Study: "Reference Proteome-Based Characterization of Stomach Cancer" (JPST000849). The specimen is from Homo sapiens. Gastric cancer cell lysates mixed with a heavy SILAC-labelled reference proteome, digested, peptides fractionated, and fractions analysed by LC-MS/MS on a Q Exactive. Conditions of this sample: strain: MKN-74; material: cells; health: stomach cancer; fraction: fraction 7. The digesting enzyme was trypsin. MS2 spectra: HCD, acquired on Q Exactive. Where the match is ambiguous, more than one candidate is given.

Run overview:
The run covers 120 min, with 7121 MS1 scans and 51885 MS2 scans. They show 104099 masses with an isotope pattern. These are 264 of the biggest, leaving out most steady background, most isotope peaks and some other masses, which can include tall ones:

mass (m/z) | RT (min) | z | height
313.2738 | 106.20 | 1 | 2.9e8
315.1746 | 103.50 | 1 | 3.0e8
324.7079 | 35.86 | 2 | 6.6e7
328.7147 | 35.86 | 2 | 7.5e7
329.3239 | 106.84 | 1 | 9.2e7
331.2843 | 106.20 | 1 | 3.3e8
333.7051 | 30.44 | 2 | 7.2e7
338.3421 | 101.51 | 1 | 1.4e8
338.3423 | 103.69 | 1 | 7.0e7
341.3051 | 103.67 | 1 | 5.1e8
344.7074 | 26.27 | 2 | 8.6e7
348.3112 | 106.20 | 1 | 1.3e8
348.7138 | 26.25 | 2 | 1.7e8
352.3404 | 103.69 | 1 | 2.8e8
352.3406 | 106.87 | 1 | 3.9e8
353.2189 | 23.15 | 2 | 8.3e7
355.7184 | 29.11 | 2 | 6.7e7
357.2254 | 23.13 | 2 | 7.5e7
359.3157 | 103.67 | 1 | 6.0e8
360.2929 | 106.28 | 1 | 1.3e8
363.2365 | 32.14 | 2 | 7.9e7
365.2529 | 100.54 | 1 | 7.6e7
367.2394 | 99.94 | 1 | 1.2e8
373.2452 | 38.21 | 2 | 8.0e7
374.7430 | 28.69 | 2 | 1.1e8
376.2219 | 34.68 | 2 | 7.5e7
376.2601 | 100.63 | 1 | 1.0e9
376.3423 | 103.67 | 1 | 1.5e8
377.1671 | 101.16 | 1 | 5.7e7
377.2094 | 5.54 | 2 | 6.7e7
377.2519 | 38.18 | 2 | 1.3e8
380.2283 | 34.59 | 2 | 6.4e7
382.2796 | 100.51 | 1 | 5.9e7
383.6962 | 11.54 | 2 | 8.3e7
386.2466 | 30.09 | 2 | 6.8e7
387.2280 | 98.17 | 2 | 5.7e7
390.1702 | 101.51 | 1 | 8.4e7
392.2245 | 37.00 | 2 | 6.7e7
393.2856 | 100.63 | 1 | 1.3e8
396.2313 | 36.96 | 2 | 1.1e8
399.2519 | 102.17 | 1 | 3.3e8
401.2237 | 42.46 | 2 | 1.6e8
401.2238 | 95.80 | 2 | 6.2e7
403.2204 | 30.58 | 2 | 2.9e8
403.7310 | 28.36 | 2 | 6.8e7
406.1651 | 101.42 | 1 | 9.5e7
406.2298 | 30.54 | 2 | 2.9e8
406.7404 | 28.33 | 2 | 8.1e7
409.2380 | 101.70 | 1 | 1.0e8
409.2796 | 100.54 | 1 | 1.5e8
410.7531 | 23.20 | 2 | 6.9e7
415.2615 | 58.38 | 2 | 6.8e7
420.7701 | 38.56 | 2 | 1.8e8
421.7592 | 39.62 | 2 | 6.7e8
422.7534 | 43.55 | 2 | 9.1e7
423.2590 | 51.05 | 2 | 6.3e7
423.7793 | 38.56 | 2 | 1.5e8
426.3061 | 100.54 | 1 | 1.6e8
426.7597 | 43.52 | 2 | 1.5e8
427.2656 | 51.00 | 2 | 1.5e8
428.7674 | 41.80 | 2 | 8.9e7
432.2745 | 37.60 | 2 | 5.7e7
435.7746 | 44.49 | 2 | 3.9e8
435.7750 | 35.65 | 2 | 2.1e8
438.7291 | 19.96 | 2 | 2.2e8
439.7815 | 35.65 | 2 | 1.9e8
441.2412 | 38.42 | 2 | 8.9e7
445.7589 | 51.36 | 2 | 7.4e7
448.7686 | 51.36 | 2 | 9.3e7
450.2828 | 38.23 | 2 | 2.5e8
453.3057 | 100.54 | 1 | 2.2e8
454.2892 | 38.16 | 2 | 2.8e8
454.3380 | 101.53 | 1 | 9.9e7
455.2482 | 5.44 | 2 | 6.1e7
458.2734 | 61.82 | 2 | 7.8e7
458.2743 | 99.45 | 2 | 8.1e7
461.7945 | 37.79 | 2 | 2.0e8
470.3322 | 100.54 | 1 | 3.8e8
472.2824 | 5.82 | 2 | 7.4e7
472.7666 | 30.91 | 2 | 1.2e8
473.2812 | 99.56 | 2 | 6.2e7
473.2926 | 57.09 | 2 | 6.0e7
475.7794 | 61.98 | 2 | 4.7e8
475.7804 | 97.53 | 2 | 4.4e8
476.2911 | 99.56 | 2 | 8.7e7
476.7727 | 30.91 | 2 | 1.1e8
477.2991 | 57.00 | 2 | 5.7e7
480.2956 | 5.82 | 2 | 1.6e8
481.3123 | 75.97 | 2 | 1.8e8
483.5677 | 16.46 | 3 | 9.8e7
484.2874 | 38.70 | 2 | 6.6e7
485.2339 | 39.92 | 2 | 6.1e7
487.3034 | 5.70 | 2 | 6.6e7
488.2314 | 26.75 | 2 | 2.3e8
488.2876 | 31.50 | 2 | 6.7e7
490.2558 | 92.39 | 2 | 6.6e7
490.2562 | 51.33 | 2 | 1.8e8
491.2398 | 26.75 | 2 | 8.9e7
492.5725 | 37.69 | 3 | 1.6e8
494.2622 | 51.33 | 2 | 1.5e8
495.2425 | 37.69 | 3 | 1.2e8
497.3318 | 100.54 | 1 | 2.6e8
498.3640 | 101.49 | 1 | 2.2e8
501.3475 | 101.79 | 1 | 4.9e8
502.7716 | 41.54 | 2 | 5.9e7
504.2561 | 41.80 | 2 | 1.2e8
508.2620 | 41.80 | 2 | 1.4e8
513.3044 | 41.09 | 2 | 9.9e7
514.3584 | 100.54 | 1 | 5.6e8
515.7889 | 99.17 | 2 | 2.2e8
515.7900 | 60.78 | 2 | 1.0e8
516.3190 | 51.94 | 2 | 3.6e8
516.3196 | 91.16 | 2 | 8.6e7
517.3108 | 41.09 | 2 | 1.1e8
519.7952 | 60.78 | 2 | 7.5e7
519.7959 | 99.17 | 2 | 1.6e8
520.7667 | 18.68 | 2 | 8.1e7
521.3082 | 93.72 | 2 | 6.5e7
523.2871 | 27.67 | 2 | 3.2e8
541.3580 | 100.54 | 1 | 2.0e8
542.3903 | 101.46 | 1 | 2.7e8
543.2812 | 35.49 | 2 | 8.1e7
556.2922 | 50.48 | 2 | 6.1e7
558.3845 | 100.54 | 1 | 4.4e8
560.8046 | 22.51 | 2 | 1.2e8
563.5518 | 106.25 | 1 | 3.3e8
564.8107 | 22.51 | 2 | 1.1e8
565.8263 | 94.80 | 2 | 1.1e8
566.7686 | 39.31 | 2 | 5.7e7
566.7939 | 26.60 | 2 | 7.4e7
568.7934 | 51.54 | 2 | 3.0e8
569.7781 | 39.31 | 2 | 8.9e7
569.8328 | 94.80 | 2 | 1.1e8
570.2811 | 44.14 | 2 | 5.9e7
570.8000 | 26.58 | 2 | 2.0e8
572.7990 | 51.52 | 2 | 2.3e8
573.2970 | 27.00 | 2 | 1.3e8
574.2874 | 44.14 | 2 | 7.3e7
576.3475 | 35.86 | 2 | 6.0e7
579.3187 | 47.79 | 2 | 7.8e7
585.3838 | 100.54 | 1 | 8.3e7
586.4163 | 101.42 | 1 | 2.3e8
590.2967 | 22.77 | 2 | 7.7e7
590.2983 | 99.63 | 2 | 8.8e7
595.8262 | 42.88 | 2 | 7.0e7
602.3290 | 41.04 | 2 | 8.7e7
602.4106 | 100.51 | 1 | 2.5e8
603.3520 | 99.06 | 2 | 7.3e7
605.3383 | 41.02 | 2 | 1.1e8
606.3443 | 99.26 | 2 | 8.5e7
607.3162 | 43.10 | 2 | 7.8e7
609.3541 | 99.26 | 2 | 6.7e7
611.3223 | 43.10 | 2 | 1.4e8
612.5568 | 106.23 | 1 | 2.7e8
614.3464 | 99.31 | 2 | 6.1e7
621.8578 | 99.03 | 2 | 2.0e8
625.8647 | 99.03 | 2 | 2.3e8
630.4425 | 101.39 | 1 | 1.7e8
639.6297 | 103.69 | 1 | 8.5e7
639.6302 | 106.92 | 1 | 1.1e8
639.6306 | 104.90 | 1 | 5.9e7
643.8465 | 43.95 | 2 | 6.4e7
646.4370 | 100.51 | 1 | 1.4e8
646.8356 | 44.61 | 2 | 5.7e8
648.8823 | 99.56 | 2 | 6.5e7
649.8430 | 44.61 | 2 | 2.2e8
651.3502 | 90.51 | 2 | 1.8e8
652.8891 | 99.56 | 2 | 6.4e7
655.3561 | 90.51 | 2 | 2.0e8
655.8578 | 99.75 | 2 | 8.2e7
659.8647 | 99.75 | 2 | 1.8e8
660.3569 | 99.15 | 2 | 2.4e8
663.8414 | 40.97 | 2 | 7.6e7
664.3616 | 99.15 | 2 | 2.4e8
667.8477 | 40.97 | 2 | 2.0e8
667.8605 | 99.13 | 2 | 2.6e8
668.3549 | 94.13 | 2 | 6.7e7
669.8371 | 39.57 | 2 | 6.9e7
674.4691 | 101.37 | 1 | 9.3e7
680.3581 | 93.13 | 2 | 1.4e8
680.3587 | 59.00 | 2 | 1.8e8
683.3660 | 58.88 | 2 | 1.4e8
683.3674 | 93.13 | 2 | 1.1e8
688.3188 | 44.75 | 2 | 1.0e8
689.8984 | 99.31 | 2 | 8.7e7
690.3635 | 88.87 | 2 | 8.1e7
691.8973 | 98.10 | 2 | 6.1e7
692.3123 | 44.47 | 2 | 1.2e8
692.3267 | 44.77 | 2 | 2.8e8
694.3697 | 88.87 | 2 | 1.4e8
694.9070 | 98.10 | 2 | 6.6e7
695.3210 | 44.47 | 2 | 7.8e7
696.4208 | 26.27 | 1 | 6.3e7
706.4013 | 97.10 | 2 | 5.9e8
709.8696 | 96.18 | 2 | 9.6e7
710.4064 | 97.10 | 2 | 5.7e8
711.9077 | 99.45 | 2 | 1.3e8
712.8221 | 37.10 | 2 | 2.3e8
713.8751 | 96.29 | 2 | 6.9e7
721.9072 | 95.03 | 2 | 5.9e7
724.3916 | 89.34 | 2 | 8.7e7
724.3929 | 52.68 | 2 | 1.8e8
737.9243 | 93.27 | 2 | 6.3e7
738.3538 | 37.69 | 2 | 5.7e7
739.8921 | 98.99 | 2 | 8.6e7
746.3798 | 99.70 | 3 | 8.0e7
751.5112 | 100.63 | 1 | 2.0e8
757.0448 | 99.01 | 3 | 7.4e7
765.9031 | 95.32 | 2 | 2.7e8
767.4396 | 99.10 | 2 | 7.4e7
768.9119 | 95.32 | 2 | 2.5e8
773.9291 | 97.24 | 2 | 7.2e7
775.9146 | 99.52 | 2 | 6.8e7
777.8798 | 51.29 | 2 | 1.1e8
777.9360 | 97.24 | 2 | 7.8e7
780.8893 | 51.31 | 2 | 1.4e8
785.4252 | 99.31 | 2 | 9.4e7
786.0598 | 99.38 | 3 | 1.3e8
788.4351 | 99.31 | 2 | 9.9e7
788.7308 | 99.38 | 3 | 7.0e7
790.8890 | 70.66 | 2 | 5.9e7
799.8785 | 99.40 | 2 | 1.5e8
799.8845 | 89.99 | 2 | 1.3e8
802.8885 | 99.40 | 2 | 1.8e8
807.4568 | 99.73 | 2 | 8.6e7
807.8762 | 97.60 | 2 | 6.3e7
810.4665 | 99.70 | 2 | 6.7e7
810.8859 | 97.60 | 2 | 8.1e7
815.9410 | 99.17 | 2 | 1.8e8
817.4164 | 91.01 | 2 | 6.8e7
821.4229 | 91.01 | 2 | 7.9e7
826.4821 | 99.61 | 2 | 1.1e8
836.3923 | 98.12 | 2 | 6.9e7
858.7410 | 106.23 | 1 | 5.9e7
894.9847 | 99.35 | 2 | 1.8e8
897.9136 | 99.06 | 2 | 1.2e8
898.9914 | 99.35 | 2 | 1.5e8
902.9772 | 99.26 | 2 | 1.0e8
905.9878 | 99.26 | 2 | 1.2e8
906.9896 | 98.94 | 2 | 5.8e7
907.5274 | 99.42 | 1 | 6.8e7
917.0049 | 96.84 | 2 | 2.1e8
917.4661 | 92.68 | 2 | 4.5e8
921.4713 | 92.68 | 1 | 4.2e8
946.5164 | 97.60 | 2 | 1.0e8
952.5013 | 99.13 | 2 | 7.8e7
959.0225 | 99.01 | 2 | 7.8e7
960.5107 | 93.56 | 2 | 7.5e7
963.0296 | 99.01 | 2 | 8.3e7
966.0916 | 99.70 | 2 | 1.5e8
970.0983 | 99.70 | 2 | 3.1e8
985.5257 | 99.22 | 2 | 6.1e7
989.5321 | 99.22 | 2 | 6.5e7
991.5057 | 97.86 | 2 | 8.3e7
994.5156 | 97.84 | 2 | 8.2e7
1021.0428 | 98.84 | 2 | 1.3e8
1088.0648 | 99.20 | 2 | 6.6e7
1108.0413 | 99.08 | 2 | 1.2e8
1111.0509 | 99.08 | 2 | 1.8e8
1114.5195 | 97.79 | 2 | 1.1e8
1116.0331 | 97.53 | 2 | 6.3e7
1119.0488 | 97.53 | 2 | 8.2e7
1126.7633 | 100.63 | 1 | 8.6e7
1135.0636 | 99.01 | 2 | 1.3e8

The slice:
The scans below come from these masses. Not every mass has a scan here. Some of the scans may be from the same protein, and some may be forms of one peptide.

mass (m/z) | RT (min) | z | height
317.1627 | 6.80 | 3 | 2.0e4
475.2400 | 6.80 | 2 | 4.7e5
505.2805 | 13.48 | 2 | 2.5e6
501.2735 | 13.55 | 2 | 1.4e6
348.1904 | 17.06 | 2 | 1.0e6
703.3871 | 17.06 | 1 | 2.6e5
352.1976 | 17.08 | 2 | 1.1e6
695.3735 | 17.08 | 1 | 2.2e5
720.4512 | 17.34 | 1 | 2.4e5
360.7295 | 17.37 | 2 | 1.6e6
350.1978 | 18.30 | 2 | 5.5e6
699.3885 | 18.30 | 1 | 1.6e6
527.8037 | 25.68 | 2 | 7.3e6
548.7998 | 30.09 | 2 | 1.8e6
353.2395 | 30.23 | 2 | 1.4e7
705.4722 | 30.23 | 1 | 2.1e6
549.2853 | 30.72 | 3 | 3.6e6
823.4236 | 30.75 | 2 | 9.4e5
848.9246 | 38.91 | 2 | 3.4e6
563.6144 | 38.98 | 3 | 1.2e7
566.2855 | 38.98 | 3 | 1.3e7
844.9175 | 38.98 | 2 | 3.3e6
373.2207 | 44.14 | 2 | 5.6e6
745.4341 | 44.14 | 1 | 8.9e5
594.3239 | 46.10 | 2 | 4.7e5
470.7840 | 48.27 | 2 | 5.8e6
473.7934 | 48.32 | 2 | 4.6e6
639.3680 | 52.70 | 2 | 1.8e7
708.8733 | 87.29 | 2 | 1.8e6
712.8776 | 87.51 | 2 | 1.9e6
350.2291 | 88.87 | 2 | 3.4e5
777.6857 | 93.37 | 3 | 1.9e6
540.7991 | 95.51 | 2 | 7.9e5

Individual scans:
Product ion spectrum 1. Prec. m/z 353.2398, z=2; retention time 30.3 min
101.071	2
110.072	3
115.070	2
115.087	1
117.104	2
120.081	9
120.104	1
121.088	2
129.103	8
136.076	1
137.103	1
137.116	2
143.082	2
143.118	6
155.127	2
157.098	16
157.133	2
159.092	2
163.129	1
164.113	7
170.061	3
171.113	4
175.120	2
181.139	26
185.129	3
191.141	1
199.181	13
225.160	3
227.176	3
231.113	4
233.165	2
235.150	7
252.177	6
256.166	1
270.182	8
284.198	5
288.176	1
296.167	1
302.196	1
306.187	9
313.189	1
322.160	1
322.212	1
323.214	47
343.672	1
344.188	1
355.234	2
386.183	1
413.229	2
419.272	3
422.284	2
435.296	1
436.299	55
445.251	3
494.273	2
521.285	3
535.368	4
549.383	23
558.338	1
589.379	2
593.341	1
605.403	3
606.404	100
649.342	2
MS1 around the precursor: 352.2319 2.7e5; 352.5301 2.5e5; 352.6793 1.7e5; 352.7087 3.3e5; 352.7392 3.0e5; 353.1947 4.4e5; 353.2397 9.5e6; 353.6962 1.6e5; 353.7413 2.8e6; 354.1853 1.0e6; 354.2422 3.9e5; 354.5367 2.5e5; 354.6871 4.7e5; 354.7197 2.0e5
Hits:
* VGLIAAR(+6) [0.99]
From: Large ribosomal subunit protein uL2 (RPL8, P62917)
Identified fragments:
| m/z | ion |
|---|---|
| 115.087 | internal AA-CO |
| 129.103 | a2 |
| 143.082 | internal AA |
| 143.118 | internal GL-CO |
| 157.098 | b2 |
| 157.133 | internal IA-CO |
| 163.129 | y1-H2O |
| 164.113 | y1-NH3 |
| 171.113 | internal GL |
| 181.139 | y1 |
| 185.129 | internal IA |
| 199.181 | internal LI-CO |
| 227.176 | internal LI |
| 235.150 | y2-NH3 |
| 252.177 | y2 |
| 256.166 | internal IAA |
| 270.182 | b3 |
| 284.198 | internal GLI |
| 306.187 | y3-NH3 |
| 323.214 | y3 |
| 355.234 | internal GLIA |
| 419.272 | y4-NH3 |
| 436.299 | y4 |
| 549.383 | y5 |
| 589.379 | y6-NH3 |
| 606.404 | y6 |

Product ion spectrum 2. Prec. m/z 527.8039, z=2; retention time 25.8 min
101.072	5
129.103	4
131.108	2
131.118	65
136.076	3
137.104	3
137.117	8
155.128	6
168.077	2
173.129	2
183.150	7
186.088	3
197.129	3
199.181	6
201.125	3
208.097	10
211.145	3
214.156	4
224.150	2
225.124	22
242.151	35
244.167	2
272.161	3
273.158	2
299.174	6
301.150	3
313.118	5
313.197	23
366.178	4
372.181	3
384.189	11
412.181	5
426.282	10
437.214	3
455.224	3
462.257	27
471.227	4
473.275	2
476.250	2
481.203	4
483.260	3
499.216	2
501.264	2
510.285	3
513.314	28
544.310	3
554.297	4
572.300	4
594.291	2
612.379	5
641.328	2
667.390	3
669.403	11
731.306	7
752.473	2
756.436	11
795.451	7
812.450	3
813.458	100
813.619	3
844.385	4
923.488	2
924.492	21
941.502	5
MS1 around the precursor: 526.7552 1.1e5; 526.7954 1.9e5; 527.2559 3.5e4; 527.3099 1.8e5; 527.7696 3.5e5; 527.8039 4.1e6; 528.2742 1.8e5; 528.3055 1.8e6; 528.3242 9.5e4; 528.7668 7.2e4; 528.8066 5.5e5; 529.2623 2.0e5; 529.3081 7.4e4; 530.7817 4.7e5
Hits:
* LQGSGVSLASK(+8) [0.99]
From: Neuroblast differentiation-associated protein AHNAK (AHNAK, Q09666)
Identified fragments:
| m/z | ion |
|---|---|
| 101.072 | imm. Q |
| 137.117 | y1-H2O |
| 155.128 | y1 |
| 173.129 | internal SL-CO |
| 186.088 | internal QG |
| 201.125 | internal SL |
| 214.156 | a2 |
| 224.150 | y2-H2O |
| 225.124 | b2-NH3 |
| 242.151 | b2 |
| 272.161 | internal SLA |
| 299.174 | b3 |
| 301.150 | internal GSGV |
| 313.197 | y3 |
| 426.282 | y4 |
| 462.257 | y10-H2O²⁺ |
| 513.314 | y5 |
| 612.379 | y6 |
| 669.403 | y7 |
| 756.436 | y8 |
| 924.492 | y10-NH3 |

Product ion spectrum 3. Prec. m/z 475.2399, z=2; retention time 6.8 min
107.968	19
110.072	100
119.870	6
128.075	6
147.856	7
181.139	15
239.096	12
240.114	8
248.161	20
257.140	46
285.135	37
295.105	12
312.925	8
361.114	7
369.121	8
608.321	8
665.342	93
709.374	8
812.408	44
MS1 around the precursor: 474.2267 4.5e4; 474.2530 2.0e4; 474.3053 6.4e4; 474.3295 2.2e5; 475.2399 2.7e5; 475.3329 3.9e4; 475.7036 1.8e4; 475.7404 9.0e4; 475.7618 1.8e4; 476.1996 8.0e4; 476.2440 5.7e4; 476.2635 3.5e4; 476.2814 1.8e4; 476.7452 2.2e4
Hits:
* HFGAGGNQR(+6) [0.99]
From: Vacuolar protein sorting-associated protein 35 (VPS35, Q96QK1)
Identified fragments:
| m/z | ion |
|---|---|
| 110.072 | imm. H |
| 181.139 | y1 |
| 257.140 | a2 |
| 285.135 | b2 |
| 608.321 | y6 |
| 665.342 | y7 |
| 812.408 | y8 |

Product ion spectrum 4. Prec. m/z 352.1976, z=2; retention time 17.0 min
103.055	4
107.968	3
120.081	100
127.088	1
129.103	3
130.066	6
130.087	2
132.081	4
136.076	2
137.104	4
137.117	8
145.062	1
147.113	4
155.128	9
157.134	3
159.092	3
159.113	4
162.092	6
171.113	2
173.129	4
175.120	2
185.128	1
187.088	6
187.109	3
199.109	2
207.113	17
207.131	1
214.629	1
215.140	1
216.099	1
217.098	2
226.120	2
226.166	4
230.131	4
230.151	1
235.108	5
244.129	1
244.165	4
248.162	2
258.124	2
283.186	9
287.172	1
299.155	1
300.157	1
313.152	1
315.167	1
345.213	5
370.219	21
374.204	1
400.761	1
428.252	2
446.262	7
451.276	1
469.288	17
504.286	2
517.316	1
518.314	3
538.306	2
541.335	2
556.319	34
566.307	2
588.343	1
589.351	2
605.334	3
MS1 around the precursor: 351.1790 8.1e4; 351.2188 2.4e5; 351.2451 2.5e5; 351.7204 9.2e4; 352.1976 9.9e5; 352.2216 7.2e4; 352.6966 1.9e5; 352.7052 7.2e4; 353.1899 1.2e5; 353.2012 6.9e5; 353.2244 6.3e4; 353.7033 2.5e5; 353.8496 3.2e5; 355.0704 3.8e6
Hits:
* FSVSGAK(+8) [0.99]
From: Neuroblast differentiation-associated protein AHNAK (AHNAK, Q09666)
Identified fragments:
| m/z | ion |
|---|---|
| 120.081 | imm. F |
| 137.117 | y1-H2O |
| 145.062 | internal SG |
| 155.128 | y1 |
| 159.113 | internal SV-CO |
| 187.109 | internal SV |
| 207.113 | a2 |
| 216.099 | internal SGA |
| 217.098 | b2-H2O |
| 226.120 | internal VSG-H2O |
| 226.166 | y2 |
| 235.108 | b2 |
| 244.129 | internal VSG |
| 283.186 | y3 |
| 315.167 | internal VSGA |
| 370.219 | y4 |
| 451.276 | y5-H2O |
| 469.288 | y5 |
| 538.306 | y6-H2O |
| 556.319 | y6 |

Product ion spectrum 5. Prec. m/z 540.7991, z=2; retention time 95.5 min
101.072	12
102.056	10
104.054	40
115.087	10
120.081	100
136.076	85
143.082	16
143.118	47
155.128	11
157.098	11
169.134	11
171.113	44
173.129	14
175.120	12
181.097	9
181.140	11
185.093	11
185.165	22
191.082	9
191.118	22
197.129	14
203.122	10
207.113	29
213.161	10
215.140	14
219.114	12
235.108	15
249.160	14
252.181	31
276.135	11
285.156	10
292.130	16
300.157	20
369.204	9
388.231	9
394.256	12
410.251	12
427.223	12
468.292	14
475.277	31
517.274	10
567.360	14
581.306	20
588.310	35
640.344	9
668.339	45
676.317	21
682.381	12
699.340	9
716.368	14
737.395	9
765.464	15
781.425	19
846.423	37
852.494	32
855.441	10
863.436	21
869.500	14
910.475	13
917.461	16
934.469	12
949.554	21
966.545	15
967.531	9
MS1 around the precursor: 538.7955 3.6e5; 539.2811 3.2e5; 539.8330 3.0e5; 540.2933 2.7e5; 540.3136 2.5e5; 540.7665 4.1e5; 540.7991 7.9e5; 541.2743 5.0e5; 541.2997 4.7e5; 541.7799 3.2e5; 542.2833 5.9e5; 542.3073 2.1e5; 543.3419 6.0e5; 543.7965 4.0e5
Hits:
* MPSLEISAPK(+8) [0.99]
From: Neuroblast differentiation-associated protein AHNAK (AHNAK, Q09666)
Identified fragments:
| m/z | ion |
|---|---|
| 102.056 | imm. E |
| 104.054 | imm. M |
| 155.128 | y1 |
| 252.181 | y2 |
| 410.251 | y4 |
| 475.277 | y9²⁺ |
| 765.464 | y7 |
| 852.494 | y8 |
| 949.554 | y9 |

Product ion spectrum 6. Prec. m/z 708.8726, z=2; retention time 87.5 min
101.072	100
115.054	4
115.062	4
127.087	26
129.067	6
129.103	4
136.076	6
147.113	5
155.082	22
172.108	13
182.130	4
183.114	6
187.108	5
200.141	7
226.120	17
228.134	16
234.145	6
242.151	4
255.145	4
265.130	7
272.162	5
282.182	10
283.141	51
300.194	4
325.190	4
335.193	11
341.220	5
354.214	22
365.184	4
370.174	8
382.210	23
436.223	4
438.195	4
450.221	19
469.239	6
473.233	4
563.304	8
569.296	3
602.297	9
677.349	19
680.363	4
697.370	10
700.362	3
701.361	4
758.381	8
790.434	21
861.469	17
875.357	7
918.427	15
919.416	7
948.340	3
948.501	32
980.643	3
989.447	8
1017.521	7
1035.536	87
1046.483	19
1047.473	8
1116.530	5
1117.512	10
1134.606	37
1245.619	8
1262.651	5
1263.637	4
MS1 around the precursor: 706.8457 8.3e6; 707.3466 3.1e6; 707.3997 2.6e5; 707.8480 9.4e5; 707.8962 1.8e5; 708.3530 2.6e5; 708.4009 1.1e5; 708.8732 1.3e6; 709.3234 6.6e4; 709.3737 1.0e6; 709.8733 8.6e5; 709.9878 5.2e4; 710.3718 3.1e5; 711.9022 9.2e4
Hits:
* GPQVSSALNLDTSK [0.99]
From: Neuroblast differentiation-associated protein AHNAK (AHNAK, Q09666)
Identified fragments:
| m/z | ion |
|---|---|
| 101.072 | imm. Q |
| 127.087 | a2 |
| 129.103 | y1-H2O |
| 147.113 | y1 |
| 155.082 | b2 |
| 187.108 | internal VS |
| 200.141 | internal QV-CO |
| 226.120 | internal PQ |
| 228.134 | internal QV |
| 234.145 | y2 |
| 255.145 | a3 |
| 265.130 | b3-H2O |
| 272.162 | internal SAL |
| 283.141 | b3 |
| 325.190 | internal PQV |
| 335.193 | y3 |
| 341.220 | internal LNL |
| 354.214 | a4 |
| 365.184 | b4-NH3 |
| 382.210 | b4 |
| 450.221 | y4 |
| 469.239 | b5 |
| 563.304 | y5 |
| 677.349 | y6 |
| 680.363 | y13²⁺ |
| 700.362 | prec-NH3²⁺ |
| 790.434 | y7 |
| 861.469 | y8 |
| 948.501 | y9 |
| 1017.521 | y10-H2O |
| 1035.536 | y10 |
| 1134.606 | y11 |
| 1262.651 | y12 |

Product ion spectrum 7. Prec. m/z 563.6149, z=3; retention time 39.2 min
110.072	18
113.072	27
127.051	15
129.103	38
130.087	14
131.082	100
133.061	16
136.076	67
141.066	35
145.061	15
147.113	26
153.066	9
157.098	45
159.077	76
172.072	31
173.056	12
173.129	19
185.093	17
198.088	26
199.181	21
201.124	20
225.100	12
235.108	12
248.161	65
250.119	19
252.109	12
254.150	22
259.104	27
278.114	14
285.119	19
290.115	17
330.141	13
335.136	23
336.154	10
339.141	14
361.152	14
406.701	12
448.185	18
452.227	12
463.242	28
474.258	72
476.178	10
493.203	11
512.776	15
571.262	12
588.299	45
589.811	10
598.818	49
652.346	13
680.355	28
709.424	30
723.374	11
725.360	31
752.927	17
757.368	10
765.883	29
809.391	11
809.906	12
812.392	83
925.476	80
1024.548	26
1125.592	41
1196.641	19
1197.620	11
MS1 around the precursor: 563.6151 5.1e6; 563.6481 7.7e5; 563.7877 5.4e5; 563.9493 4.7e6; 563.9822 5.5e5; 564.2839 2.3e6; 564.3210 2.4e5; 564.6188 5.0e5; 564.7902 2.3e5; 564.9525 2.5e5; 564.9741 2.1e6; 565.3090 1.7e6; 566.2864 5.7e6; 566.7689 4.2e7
Hits:
* ASGNYATVISHNPETK [0.99]
From: Large ribosomal subunit protein uL2 (RPL8, P62917)
Identified fragments:
| m/z | ion |
|---|---|
| 110.072 | imm. H |
| 127.051 | internal SG-H2O |
| 129.103 | y1-H2O |
| 130.087 | y1-NH3 |
| 131.082 | a2 |
| 136.076 | imm. Y |
| 141.066 | b2-H2O |
| 145.061 | internal SG |
| 147.113 | y1 |
| 159.077 | b2 |
| 172.072 | internal GN |
| 173.129 | internal TV-CO |
| 198.088 | b3-H2O |
| 201.124 | internal TV |
| 225.100 | internal SH |
| 235.108 | internal YA |
| 248.161 | y2 |
| 250.119 | internal NY-CO |
| 252.109 | internal HN |
| 259.104 | internal SGN |
| 278.114 | internal NY |
| 330.141 | b4 |
| 335.136 | internal GNY |
| 336.154 | internal YAT |
| 339.141 | internal SHN |
| 406.701 | y7²⁺ |
| 452.227 | internal ISHN |
| 463.242 | y8²⁺ |
| 474.258 | y4 |
| 476.178 | b5-NH3 |
| 493.203 | b5 |
| 512.776 | y9²⁺ |
| 588.299 | y5 |
| 589.811 | y11-H2O²⁺ |
| 598.818 | y11²⁺ |
| 680.355 | y12²⁺ |
| 725.360 | y6 |
| 757.368 | y14-NH3²⁺ |
| 765.883 | y14²⁺ |
| 812.392 | y7 |
| 925.476 | y8 |
| 1024.548 | y9 |
| 1125.592 | y10 |
| 1196.641 | y11 |

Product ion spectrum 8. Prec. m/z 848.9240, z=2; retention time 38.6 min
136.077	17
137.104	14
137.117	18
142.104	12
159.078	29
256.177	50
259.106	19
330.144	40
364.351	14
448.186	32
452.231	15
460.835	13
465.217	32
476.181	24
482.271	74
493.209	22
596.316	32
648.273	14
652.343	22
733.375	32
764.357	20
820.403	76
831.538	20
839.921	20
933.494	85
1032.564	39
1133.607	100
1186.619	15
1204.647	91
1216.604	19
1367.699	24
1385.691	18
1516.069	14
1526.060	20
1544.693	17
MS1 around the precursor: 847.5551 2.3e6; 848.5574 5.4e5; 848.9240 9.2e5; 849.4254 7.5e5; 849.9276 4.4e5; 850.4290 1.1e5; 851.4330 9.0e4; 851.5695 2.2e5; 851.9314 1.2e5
Relative to scan 7, the neutral mass is about 8.01 Da heavier. Recurring here: scan 7's b2, b4 and b5. Shifted by that mass: scan 7's y2 to 256.177, y4 to 482.271, y5 to 596.316, y6 to 733.375, y7 to 820.403.
Hits:
* ASGNYATVISHNPETK(+8) [0.99]
From: Large ribosomal subunit protein uL2 (RPL8, P62917)
Identified fragments:
| m/z | ion |
|---|---|
| 136.077 | imm. Y |
| 137.117 | y1-H2O |
| 159.078 | b2 |
| 256.177 | y2 |
| 259.106 | internal SGN |
| 330.144 | b4 |
| 452.231 | internal ISHN |
| 476.181 | b5-NH3 |
| 482.271 | y4 |
| 493.209 | b5 |
| 596.316 | y5 |
| 648.273 | b7-NH3 |
| 733.375 | y6 |
| 764.357 | b8 |
| 820.403 | y7 |
| 839.921 | prec-H2O²⁺ |
| 933.494 | y8 |
| 1032.564 | y9 |
| 1133.607 | y10 |
| 1186.619 | y11-H2O |
| 1204.647 | y11 |
| 1367.699 | y12 |

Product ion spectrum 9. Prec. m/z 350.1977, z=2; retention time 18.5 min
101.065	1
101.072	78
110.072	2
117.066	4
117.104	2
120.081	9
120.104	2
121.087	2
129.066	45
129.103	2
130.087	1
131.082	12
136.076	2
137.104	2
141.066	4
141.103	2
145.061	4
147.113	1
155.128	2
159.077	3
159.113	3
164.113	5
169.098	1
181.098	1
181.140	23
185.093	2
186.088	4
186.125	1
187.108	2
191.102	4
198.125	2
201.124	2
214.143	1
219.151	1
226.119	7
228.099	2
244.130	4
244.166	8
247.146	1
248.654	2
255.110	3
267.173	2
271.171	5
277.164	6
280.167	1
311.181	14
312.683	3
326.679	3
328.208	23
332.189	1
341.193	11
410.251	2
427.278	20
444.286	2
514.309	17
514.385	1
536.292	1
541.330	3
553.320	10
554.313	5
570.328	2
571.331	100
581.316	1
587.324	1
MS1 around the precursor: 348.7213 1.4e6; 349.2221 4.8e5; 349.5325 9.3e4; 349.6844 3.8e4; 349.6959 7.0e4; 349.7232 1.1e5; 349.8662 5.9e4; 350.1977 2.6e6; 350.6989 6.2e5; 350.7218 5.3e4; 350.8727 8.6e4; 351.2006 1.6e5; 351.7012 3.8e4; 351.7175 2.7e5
Hits:
* GAGSVFR(+6) [0.99]
From: Large ribosomal subunit protein uL2 (RPL8, P62917)
Identified fragments:
| m/z | ion |
|---|---|
| 101.072 | a2 |
| 117.066 | internal GS-CO |
| 120.081 | imm. F |
| 129.066 | b2 |
| 145.061 | internal GS |
| 159.113 | internal SV-CO |
| 164.113 | y1-NH3 |
| 169.098 | internal SV-H2O |
| 181.140 | y1 |
| 186.088 | b3 |
| 187.108 | internal SV |
| 219.151 | internal VF-CO |
| 226.119 | internal GSV-H2O |
| 244.130 | internal GSV |
| 247.146 | internal VF |
| 248.654 | y4-H2O²⁺ |
| 255.110 | b4-H2O |
| 277.164 | y5-H2O²⁺ |
| 311.181 | y2-NH3 |
| 312.683 | y6-H2O²⁺ |
| 328.208 | y2 |
| 341.193 | prec-H2O²⁺ |
| 410.251 | y3-NH3 |
| 427.278 | y3 |
| 514.309 | y4 |
| 553.320 | y5-H2O |
| 571.331 | y5 |

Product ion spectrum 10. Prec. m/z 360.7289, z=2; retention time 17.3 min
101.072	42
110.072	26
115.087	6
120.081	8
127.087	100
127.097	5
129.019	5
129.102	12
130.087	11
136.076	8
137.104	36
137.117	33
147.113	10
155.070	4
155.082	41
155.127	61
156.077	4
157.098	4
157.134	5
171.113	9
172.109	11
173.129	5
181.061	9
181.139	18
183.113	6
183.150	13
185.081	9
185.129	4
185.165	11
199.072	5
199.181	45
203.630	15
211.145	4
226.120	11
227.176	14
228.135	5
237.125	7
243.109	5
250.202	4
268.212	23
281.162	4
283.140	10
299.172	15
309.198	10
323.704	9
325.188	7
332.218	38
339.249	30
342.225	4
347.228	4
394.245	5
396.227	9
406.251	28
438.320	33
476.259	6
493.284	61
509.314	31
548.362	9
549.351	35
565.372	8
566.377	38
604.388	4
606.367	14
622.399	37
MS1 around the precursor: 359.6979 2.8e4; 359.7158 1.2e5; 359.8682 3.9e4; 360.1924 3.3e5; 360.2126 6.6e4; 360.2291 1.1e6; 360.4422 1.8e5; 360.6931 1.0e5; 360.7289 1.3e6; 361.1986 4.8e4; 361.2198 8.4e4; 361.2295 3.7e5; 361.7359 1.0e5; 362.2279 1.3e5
Hits:
* GPQVALK(+8) [0.99]
From: Neuroblast differentiation-associated protein AHNAK (AHNAK, Q09666)
Identified fragments:
| m/z | ion |
|---|---|
| 101.072 | imm. Q |
| 127.087 | a2 |
| 137.117 | y1-H2O |
| 155.082 | b2 |
| 155.127 | y1 |
| 250.202 | y2-H2O |
| 268.212 | y2 |
| 283.140 | b3 |
| 299.172 | internal QVA |
| 323.704 | y6-NH3²⁺ |
| 325.188 | internal PQV |
| 332.218 | y6²⁺ |
| 339.249 | y3 |
| 396.227 | internal PQVA |
| 438.320 | y4 |
| 549.351 | y5-NH3 |
| 566.377 | y5 |

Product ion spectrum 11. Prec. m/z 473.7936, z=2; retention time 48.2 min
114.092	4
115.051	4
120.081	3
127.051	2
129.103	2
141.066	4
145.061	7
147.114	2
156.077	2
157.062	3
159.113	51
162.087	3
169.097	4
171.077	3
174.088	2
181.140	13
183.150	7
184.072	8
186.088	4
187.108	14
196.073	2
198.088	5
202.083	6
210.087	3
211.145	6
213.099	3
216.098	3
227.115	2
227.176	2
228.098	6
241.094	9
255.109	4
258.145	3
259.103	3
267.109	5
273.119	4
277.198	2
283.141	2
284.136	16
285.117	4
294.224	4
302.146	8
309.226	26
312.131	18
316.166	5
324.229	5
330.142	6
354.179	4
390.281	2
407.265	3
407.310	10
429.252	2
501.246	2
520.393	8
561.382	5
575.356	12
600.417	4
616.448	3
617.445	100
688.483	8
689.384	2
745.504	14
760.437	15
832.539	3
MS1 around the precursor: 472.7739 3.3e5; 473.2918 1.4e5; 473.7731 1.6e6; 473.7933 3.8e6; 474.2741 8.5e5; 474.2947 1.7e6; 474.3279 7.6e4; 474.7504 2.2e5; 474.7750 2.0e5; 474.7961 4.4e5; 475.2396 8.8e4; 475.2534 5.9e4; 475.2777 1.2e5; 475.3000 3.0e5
Hits:
* GGSGAPILLR(+6) [0.99]
From: Persulfide dioxygenase ETHE1, mitochondrial (ETHE1, O95571)
Identified fragments:
| m/z | ion |
|---|---|
| 115.051 | b2 |
| 127.051 | internal GS-H2O |
| 145.061 | internal GS |
| 169.097 | internal AP |
| 174.088 | a3 |
| 181.140 | y1 |
| 183.150 | internal PI-CO |
| 184.072 | b3-H2O |
| 198.088 | internal SGA-H2O |
| 202.083 | b3 |
| 211.145 | internal PI |
| 216.098 | internal SGA |
| 227.176 | internal IL |
| 241.094 | b4-H2O |
| 259.103 | b4 |
| 273.119 | internal GSGA |
| 277.198 | y2-NH3 |
| 294.224 | y2 |
| 302.146 | a5 |
| 309.226 | y5²⁺ |
| 312.131 | b5-H2O |
| 324.229 | internal PIL |
| 330.142 | b5 |
| 390.281 | y3-NH3 |
| 407.310 | y3 |
| 520.393 | y4 |
| 600.417 | y5-NH3 |
| 617.445 | y5 |
| 688.483 | y6 |
| 745.504 | y7 |
| 832.539 | y8 |

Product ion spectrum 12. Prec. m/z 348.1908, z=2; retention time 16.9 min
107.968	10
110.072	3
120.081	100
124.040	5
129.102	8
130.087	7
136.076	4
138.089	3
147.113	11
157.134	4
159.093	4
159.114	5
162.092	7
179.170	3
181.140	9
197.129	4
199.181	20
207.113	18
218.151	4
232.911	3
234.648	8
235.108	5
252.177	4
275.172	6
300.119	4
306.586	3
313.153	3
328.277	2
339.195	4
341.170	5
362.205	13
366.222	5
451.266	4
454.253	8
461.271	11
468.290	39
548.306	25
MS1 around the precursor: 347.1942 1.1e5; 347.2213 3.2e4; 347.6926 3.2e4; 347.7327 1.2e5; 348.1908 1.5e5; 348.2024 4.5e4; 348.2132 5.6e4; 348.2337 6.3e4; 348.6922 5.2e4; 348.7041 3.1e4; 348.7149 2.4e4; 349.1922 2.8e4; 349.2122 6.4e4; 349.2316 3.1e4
Compared with scan 4, this peptide measures about 8.01 Da lighter. Shared peaks include scan 4's b2. Moved by the same mass: scan 4's y1 to 147.113, y2 to 218.151, y3 to 275.172, y4 to 362.205, y5 to 461.271.
Hits:
* FSVSGAK [0.99]
From: Neuroblast differentiation-associated protein AHNAK (AHNAK, Q09666)
Identified fragments:
| m/z | ion |
|---|---|
| 120.081 | imm. F |
| 129.102 | y1-H2O |
| 130.087 | y1-NH3 |
| 147.113 | y1 |
| 207.113 | a2 |
| 218.151 | y2 |
| 235.108 | b2 |
| 275.172 | y3 |
| 362.205 | y4 |
| 461.271 | y5 |
| 548.306 | y6 |

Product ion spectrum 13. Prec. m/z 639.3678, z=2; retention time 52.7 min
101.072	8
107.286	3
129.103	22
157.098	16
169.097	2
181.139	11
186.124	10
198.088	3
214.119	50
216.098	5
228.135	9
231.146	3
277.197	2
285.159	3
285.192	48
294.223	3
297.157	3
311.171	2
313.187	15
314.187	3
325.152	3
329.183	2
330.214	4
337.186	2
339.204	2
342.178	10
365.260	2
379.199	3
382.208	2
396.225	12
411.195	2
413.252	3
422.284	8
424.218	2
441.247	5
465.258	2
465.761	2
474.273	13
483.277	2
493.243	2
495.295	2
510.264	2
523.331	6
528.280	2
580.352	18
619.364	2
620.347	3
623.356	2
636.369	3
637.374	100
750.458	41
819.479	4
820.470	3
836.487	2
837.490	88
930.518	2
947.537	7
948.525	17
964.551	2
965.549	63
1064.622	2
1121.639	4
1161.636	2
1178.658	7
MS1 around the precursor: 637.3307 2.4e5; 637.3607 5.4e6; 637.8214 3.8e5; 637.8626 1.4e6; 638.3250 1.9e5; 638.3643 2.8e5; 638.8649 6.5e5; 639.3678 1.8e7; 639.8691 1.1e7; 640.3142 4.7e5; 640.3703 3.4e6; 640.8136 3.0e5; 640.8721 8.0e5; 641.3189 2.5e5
Hits:
* VGGVQSLGGTGALR(+6) [0.99]
From: Aspartate aminotransferase, cytoplasmic (GOT1, P17174)
Identified fragments:
| m/z | ion |
|---|---|
| 101.072 | imm. Q |
| 129.103 | a2 |
| 157.098 | b2 |
| 181.139 | y1 |
| 186.124 | a3 |
| 198.088 | internal QS-H2O |
| 214.119 | b3 |
| 216.098 | internal QS |
| 228.135 | internal VQ |
| 277.197 | y2-NH3 |
| 285.159 | internal GVQ |
| 285.192 | a4 |
| 294.223 | y2 |
| 311.171 | internal QSL-H2O |
| 313.187 | b4 |
| 329.183 | internal QSL |
| 342.178 | internal GGVQ |
| 365.260 | y3 |
| 413.252 | a5 |
| 422.284 | y4 |
| 424.218 | b5-NH3 |
| 441.247 | b5 |
| 474.273 | y10-H2O²⁺ |
| 483.277 | y10²⁺ |
| 510.264 | b6-H2O |
| 523.331 | y5 |
| 528.280 | b6 |
| 580.352 | y6 |
| 619.364 | y7-H2O |
| 620.347 | y7-NH3 |
| 623.356 | b7-H2O |
| 637.374 | y7 |
| 750.458 | y8 |
| 819.479 | y9-H2O |
| 820.470 | y9-NH3 |
| 837.490 | y9 |
| 947.537 | y10-H2O |
| 948.525 | y10-NH3 |
| 965.549 | y10 |
| 1064.622 | y11 |
| 1121.639 | y12 |
| 1161.636 | y13-NH3 |
| 1178.658 | y13 |

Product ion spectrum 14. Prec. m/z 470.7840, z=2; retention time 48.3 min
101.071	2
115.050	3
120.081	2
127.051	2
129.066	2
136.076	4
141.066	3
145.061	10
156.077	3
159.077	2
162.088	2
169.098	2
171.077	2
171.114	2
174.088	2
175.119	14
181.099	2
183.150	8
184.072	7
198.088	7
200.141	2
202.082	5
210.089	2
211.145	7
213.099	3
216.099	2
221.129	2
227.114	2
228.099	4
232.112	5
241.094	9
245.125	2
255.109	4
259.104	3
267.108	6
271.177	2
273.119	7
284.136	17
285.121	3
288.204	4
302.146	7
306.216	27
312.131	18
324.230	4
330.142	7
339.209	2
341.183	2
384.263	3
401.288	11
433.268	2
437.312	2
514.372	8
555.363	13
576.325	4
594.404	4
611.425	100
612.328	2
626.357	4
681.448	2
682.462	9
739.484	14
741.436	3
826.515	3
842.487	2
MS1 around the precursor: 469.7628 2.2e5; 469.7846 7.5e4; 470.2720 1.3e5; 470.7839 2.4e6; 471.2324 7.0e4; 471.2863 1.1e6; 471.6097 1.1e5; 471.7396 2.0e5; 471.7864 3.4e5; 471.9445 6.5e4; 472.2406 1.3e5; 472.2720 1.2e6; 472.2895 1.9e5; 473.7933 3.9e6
Relative to scan 11, the neutral mass is about 6.02 Da lighter. Recurring here: that scan's b2, b3, b4 and b5. Shifted by that mass: scan 11's y1 to 175.119, y2 to 288.204, y3 to 401.288, y4 to 514.372, y5 to 611.425.
Hits:
* GGSGAPILLR [0.99]
From: Persulfide dioxygenase ETHE1, mitochondrial (ETHE1, O95571)
Identified fragments:
| m/z | ion |
|---|---|
| 101.071 | internal GA-CO |
| 115.050 | b2 |
| 127.051 | internal GS-H2O |
| 129.066 | internal GA |
| 145.061 | internal GS |
| 169.098 | internal AP |
| 174.088 | a3 |
| 175.119 | y1 |
| 183.150 | internal PI-CO |
| 184.072 | b3-H2O |
| 198.088 | internal SGA-H2O |
| 202.082 | b3 |
| 211.145 | internal PI |
| 216.099 | internal SGA |
| 241.094 | b4-H2O |
| 259.104 | b4 |
| 271.177 | y2-NH3 |
| 273.119 | internal GSGA |
| 288.204 | y2 |
| 302.146 | a5 |
| 306.216 | y5²⁺ |
| 312.131 | b5-H2O |
| 324.230 | internal PIL |
| 330.142 | b5 |
| 384.263 | y3-NH3 |
| 401.288 | y3 |
| 433.268 | y9-H2O²⁺ |
| 437.312 | internal PILL |
| 514.372 | y4 |
| 594.404 | y5-NH3 |
| 611.425 | y5 |
| 682.462 | y6 |
| 739.484 | y7 |
| 826.515 | y8 |

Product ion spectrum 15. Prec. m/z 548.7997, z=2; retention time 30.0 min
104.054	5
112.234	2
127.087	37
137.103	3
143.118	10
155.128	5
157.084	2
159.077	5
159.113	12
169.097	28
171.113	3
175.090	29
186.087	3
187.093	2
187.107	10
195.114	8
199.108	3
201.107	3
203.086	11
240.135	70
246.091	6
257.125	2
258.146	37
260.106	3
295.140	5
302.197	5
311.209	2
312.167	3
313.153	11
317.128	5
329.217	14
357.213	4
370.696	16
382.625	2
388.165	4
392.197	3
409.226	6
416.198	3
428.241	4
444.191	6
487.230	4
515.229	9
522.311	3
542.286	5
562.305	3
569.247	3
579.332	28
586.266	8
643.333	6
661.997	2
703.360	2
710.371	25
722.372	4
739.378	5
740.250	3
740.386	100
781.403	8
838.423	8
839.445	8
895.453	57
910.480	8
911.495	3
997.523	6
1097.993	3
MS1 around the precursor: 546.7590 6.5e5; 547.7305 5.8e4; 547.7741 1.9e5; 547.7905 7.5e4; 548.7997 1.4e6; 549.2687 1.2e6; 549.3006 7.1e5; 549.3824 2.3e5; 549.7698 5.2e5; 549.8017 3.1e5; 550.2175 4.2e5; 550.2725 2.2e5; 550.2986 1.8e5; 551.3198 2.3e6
Hits:
* VSAVPTNMAAK(+8) [0.99]
From: Zinc finger RNA-binding protein (ZFR, Q96KR1)
Identified fragments:
| m/z | ion |
|---|---|
| 104.054 | imm. M |
| 143.118 | internal AV-CO |
| 155.128 | y1 |
| 159.077 | internal SA |
| 159.113 | a2 |
| 169.097 | b2-H2O |
| 171.113 | internal AV |
| 175.090 | internal MA-CO |
| 187.107 | b2 |
| 199.108 | internal PT |
| 203.086 | internal MA |
| 240.135 | b3-H2O |
| 246.091 | internal NM |
| 258.146 | b3 |
| 295.140 | internal PTN-H2O |
| 313.153 | internal PTN |
| 317.128 | internal NMA |
| 329.217 | a4 |
| 357.213 | b4 |
| 370.696 | y7²⁺ |
| 388.165 | internal NMAA |
| 428.241 | y4 |
| 444.191 | internal PTNM |
| 515.229 | internal PTNMA |
| 542.286 | y5 |
| 586.266 | internal PTNMAA |
| 643.333 | y6 |
| 722.372 | y7-H2O |
| 740.386 | y7 |
| 839.445 | y8 |
| 910.480 | y9 |
| 997.523 | y10 |

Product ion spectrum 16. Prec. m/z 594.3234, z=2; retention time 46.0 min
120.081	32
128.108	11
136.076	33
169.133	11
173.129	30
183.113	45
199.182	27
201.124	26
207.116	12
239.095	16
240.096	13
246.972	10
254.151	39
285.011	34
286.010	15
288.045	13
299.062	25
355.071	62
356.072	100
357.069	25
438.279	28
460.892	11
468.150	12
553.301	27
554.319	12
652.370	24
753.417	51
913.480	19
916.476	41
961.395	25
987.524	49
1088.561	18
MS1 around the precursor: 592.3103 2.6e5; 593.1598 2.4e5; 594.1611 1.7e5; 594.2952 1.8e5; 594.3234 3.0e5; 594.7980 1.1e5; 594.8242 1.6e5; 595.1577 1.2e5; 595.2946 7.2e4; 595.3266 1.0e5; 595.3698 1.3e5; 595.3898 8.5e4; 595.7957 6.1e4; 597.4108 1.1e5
Hits:
* VTAYTVDVTGR(+6) [0.99]
From: Neuroblast differentiation-associated protein AHNAK (AHNAK, Q09666)
Identified fragments:
| m/z | ion |
|---|---|
| 136.076 | imm. Y |
| 173.129 | a2 |
| 183.113 | b2-H2O |
| 201.124 | b2 |
| 254.151 | b3-H2O |
| 438.279 | y4 |
| 553.301 | y5 |
| 652.370 | y6 |
| 753.417 | y7 |
| 916.476 | y8 |
| 987.524 | y9 |
| 1088.561 | y10 |

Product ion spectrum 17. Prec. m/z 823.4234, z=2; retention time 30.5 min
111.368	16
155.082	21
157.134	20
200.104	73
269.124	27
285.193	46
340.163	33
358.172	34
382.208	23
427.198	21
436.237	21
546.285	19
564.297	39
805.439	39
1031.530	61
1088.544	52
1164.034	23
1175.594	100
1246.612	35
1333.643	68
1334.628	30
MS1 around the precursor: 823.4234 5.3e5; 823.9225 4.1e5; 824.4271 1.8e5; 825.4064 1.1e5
Hits:
* AGAISASGPELQGAGHSK(+8) [0.99]
From: Neuroblast differentiation-associated protein AHNAK (AHNAK, Q09666)
Identified fragments:
| m/z | ion |
|---|---|
| 155.082 | internal GP |
| 200.104 | b3 |
| 382.208 | b5-H2O |
| 436.237 | y4 |
| 546.285 | y6-H2O |
| 564.297 | y6 |
| 805.439 | y8 |
| 1031.530 | y10 |
| 1088.544 | y11 |
| 1175.594 | y12 |
| 1246.612 | y13 |
| 1333.643 | y14 |

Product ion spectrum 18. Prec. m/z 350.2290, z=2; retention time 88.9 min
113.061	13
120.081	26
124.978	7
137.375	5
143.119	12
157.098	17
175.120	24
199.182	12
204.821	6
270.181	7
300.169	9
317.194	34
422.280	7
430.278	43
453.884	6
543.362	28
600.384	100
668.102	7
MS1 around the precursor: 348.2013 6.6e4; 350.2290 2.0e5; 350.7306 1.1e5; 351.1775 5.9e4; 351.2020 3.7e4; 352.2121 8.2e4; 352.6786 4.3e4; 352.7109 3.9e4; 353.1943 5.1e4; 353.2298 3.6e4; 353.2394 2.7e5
Compared with scan 1, the neutral mass is about 6.02 Da lighter. Shared peaks include scan 1's b2 and b3. Shifted by that mass: that scan's y1 to 175.120, y3 to 317.194, y4 to 430.278, y5 to 543.362, y6 to 600.384.
Hits:
* VGLIAAR [0.99]
From: Large ribosomal subunit protein uL2 (RPL8, P62917)
Identified fragments:
| m/z | ion |
|---|---|
| 157.098 | b2 |
| 175.120 | y1 |
| 270.181 | b3 |
| 300.169 | y3-NH3 |
| 317.194 | y3 |
| 430.278 | y4 |
| 543.362 | y5 |
| 600.384 | y6 |

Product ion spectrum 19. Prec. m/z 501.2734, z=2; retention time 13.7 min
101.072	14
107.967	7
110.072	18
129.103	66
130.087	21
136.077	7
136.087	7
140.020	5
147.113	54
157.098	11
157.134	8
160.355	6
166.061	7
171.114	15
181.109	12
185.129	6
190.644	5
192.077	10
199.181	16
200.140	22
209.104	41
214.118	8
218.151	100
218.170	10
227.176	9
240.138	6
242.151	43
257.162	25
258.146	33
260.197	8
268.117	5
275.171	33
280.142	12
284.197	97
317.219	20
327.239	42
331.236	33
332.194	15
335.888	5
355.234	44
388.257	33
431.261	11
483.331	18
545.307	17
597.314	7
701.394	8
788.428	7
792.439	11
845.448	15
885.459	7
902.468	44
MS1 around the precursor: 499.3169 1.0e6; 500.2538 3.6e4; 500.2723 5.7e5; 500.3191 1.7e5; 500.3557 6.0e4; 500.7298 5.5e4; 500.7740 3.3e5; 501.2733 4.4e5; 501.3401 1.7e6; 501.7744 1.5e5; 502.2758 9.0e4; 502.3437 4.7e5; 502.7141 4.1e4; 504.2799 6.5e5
Hits:
* VGGSGVNVNAK [0.99]
From: Neuroblast differentiation-associated protein AHNAK (AHNAK, Q09666)
Identified fragments:
| m/z | ion |
|---|---|
| 129.103 | a2 |
| 130.087 | y1-NH3 |
| 147.113 | y1 |
| 157.098 | b2 |
| 200.140 | y2-H2O |
| 214.118 | b3 |
| 218.151 | y2 |
| 332.194 | y3 |
| 431.261 | y4 |
| 545.307 | y5 |
| 701.394 | y7 |
| 788.428 | y8 |
| 845.448 | y9 |
| 902.468 | y10 |

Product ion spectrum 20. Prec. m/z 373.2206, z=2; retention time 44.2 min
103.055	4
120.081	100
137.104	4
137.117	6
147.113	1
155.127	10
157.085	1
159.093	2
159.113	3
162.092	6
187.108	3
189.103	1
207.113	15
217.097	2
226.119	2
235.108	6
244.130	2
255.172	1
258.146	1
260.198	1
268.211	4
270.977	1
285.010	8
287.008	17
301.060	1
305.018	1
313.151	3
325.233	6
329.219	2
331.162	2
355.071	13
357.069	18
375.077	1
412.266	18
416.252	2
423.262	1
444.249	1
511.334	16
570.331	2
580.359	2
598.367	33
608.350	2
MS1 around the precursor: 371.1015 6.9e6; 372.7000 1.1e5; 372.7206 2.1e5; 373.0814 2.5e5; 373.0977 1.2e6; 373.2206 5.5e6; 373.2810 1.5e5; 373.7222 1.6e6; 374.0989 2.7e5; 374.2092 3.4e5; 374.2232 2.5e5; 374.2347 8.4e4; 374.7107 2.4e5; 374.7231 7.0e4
Hits:
* FSVSGLK(+8) [0.99]
From: Neuroblast differentiation-associated protein AHNAK (AHNAK, Q09666) (or a close relative)
Identified fragments:
| m/z | ion |
|---|---|
| 120.081 | imm. F |
| 137.117 | y1-H2O |
| 155.127 | y1 |
| 159.113 | internal SV-CO |
| 187.108 | internal SV |
| 207.113 | a2 |
| 217.097 | b2-H2O |
| 226.119 | internal VSG-H2O |
| 235.108 | b2 |
| 244.130 | internal VSG |
| 258.146 | internal SGL |
| 268.211 | y2 |
| 325.233 | y3 |
| 331.162 | internal SVSG |
| 412.266 | y4 |
| 511.334 | y5 |
| 580.359 | y6-H2O |
| 598.367 | y6 |

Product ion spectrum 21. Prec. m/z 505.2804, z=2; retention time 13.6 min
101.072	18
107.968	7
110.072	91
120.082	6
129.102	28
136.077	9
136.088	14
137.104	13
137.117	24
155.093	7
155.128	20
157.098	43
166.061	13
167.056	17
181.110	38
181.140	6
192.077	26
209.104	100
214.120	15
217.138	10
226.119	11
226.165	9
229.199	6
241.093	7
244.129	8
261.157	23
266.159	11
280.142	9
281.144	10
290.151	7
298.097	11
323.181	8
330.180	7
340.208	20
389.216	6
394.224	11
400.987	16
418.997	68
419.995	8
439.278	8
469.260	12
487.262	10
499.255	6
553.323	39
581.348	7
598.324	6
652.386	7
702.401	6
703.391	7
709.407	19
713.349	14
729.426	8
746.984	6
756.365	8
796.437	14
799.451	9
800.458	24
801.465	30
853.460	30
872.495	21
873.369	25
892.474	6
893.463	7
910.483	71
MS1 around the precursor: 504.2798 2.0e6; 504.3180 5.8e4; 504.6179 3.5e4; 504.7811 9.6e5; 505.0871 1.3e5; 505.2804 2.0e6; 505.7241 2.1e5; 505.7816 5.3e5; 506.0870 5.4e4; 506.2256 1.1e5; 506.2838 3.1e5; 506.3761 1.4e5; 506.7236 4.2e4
Compared with scan 19, this peptide measures about 8.01 Da heavier. The peaks in common include scan 19's b2 and b3. Moved by the same mass: that scan's y1 to 155.128, y2 to 226.165, y3 to 340.208, y4 to 439.278, y5 to 553.323.
Hits:
* VGGSGVNVNAK(+8) [0.99]
From: Neuroblast differentiation-associated protein AHNAK (AHNAK, Q09666)
Identified fragments:
| m/z | ion |
|---|---|
| 129.102 | a2 |
| 137.117 | y1-H2O |
| 155.128 | y1 |
| 157.098 | b2 |
| 214.120 | b3 |
| 226.119 | internal SGV-H2O |
| 226.165 | y2 |
| 244.129 | internal SGV |
| 323.181 | y3-NH3 |
| 340.208 | y3 |
| 439.278 | y4 |
| 553.323 | y5 |
| 652.386 | y6 |
| 709.407 | y7 |
| 796.437 | y8 |
| 853.460 | y9 |
| 892.474 | y10-H2O |
| 893.463 | y10-NH3 |
| 910.483 | y10 |

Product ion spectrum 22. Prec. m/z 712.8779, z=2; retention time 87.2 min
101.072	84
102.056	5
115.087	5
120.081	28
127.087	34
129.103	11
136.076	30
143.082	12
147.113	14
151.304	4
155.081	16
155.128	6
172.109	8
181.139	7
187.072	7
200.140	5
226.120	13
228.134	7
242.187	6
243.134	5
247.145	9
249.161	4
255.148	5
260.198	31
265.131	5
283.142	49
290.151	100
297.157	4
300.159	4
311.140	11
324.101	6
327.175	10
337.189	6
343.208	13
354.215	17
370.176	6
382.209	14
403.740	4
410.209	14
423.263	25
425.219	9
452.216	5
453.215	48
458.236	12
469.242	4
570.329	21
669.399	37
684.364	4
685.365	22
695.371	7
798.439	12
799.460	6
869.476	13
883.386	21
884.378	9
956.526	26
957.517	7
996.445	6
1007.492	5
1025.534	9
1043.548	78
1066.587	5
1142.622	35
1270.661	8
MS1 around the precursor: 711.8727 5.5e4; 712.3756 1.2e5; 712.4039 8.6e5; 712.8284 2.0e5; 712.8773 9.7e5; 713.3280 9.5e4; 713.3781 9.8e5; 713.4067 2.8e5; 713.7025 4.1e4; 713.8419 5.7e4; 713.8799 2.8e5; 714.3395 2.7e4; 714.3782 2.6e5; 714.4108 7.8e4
Relative to scan 6, the neutral mass is about 8.01 Da heavier. The peaks in common include scan 6's b2, b3, b4 and b5. Shifted by that mass: that scan's y1 to 155.128, y3 to 343.208, y4 to 458.236, y6 to 685.365, y7 to 798.439.
Hits:
* GPQVSSALNLDTSK(+8) [0.99]
From: Neuroblast differentiation-associated protein AHNAK (AHNAK, Q09666)
Identified fragments:
| m/z | ion |
|---|---|
| 101.072 | imm. Q |
| 127.087 | a2 |
| 155.081 | b2 |
| 155.128 | y1 |
| 255.148 | a3 |
| 265.131 | b3-H2O |
| 283.142 | b3 |
| 343.208 | y3 |
| 354.215 | a4 |
| 382.209 | b4 |
| 452.216 | b5-NH3 |
| 458.236 | y4 |
| 469.242 | b5 |
| 684.364 | y13²⁺ |
| 685.365 | y6 |
| 798.439 | y7 |
| 869.476 | y8 |
| 956.526 | y9 |
| 1025.534 | y10-H2O |
| 1043.548 | y10 |
| 1142.622 | y11 |
| 1270.661 | y12 |

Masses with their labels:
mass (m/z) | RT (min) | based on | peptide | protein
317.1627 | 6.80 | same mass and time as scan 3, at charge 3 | HFGAGGNQR(+6) | VPS35
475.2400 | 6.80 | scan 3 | HFGAGGNQR(+6) | VPS35
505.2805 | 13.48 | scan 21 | VGGSGVNVNAK(+8) | AHNAK
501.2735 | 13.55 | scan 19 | VGGSGVNVNAK | AHNAK
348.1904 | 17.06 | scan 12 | FSVSGAK | AHNAK
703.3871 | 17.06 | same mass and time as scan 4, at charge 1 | FSVSGAK(+8) | AHNAK
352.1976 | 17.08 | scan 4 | FSVSGAK(+8) | AHNAK
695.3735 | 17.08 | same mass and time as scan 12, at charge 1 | FSVSGAK | AHNAK
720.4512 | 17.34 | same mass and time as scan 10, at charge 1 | GPQVALK(+8) | AHNAK
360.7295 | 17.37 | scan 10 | GPQVALK(+8) | AHNAK
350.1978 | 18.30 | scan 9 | GAGSVFR(+6) | RPL8
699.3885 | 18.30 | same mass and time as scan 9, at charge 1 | GAGSVFR(+6) | RPL8
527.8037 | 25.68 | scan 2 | LQGSGVSLASK(+8) | AHNAK
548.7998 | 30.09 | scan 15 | VSAVPTNMAAK(+8) | ZFR
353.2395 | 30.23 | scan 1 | VGLIAAR(+6) | RPL8
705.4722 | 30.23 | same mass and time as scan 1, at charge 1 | VGLIAAR(+6) | RPL8
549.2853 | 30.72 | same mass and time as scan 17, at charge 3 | AGAISASGPELQGAGHSK(+8) | AHNAK
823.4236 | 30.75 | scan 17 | AGAISASGPELQGAGHSK(+8) | AHNAK
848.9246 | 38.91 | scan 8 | ASGNYATVISHNPETK(+8) | RPL8
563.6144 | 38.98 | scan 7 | ASGNYATVISHNPETK | RPL8
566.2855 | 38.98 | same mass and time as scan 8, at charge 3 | ASGNYATVISHNPETK(+8) | RPL8
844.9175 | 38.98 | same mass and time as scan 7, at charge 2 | ASGNYATVISHNPETK | RPL8
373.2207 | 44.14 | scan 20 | FSVSGLK(+8) | AHNAK (or a close relative)
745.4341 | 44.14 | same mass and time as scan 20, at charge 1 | FSVSGLK(+8) | AHNAK (or a close relative)
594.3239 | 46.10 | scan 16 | VTAYTVDVTGR(+6) | AHNAK
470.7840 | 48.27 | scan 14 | GGSGAPILLR | ETHE1
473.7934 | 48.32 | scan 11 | GGSGAPILLR(+6) | ETHE1
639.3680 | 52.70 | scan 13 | VGGVQSLGGTGALR(+6) | GOT1
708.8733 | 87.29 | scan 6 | GPQVSSALNLDTSK | AHNAK
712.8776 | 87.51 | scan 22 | GPQVSSALNLDTSK(+8) | AHNAK
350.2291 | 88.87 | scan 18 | VGLIAAR | RPL8
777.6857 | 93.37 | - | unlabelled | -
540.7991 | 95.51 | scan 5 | MPSLEISAPK(+8) | AHNAK

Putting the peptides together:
- Scans 1, 7, 8, 9 and 18: 3 peptides of Large ribosomal subunit protein uL2 (RPL8, P62917). These scans cover residues 11-17, 129-144 and 235-241 of its 257 residues.
- Scans 2, 4, 5, 6, 10, 12, 16, 17, 19, 20, 21 and 22: 9 peptides of Neuroblast differentiation-associated protein AHNAK (AHNAK, Q09666). These scans cover residues 157-167, 226-243, 253-263, 439-445, 531-537, 3482-3488, 4906-4915, 5599-5612 and 5848-5858 of its 5890 residues. 1 of the peptides could also come from a close relative.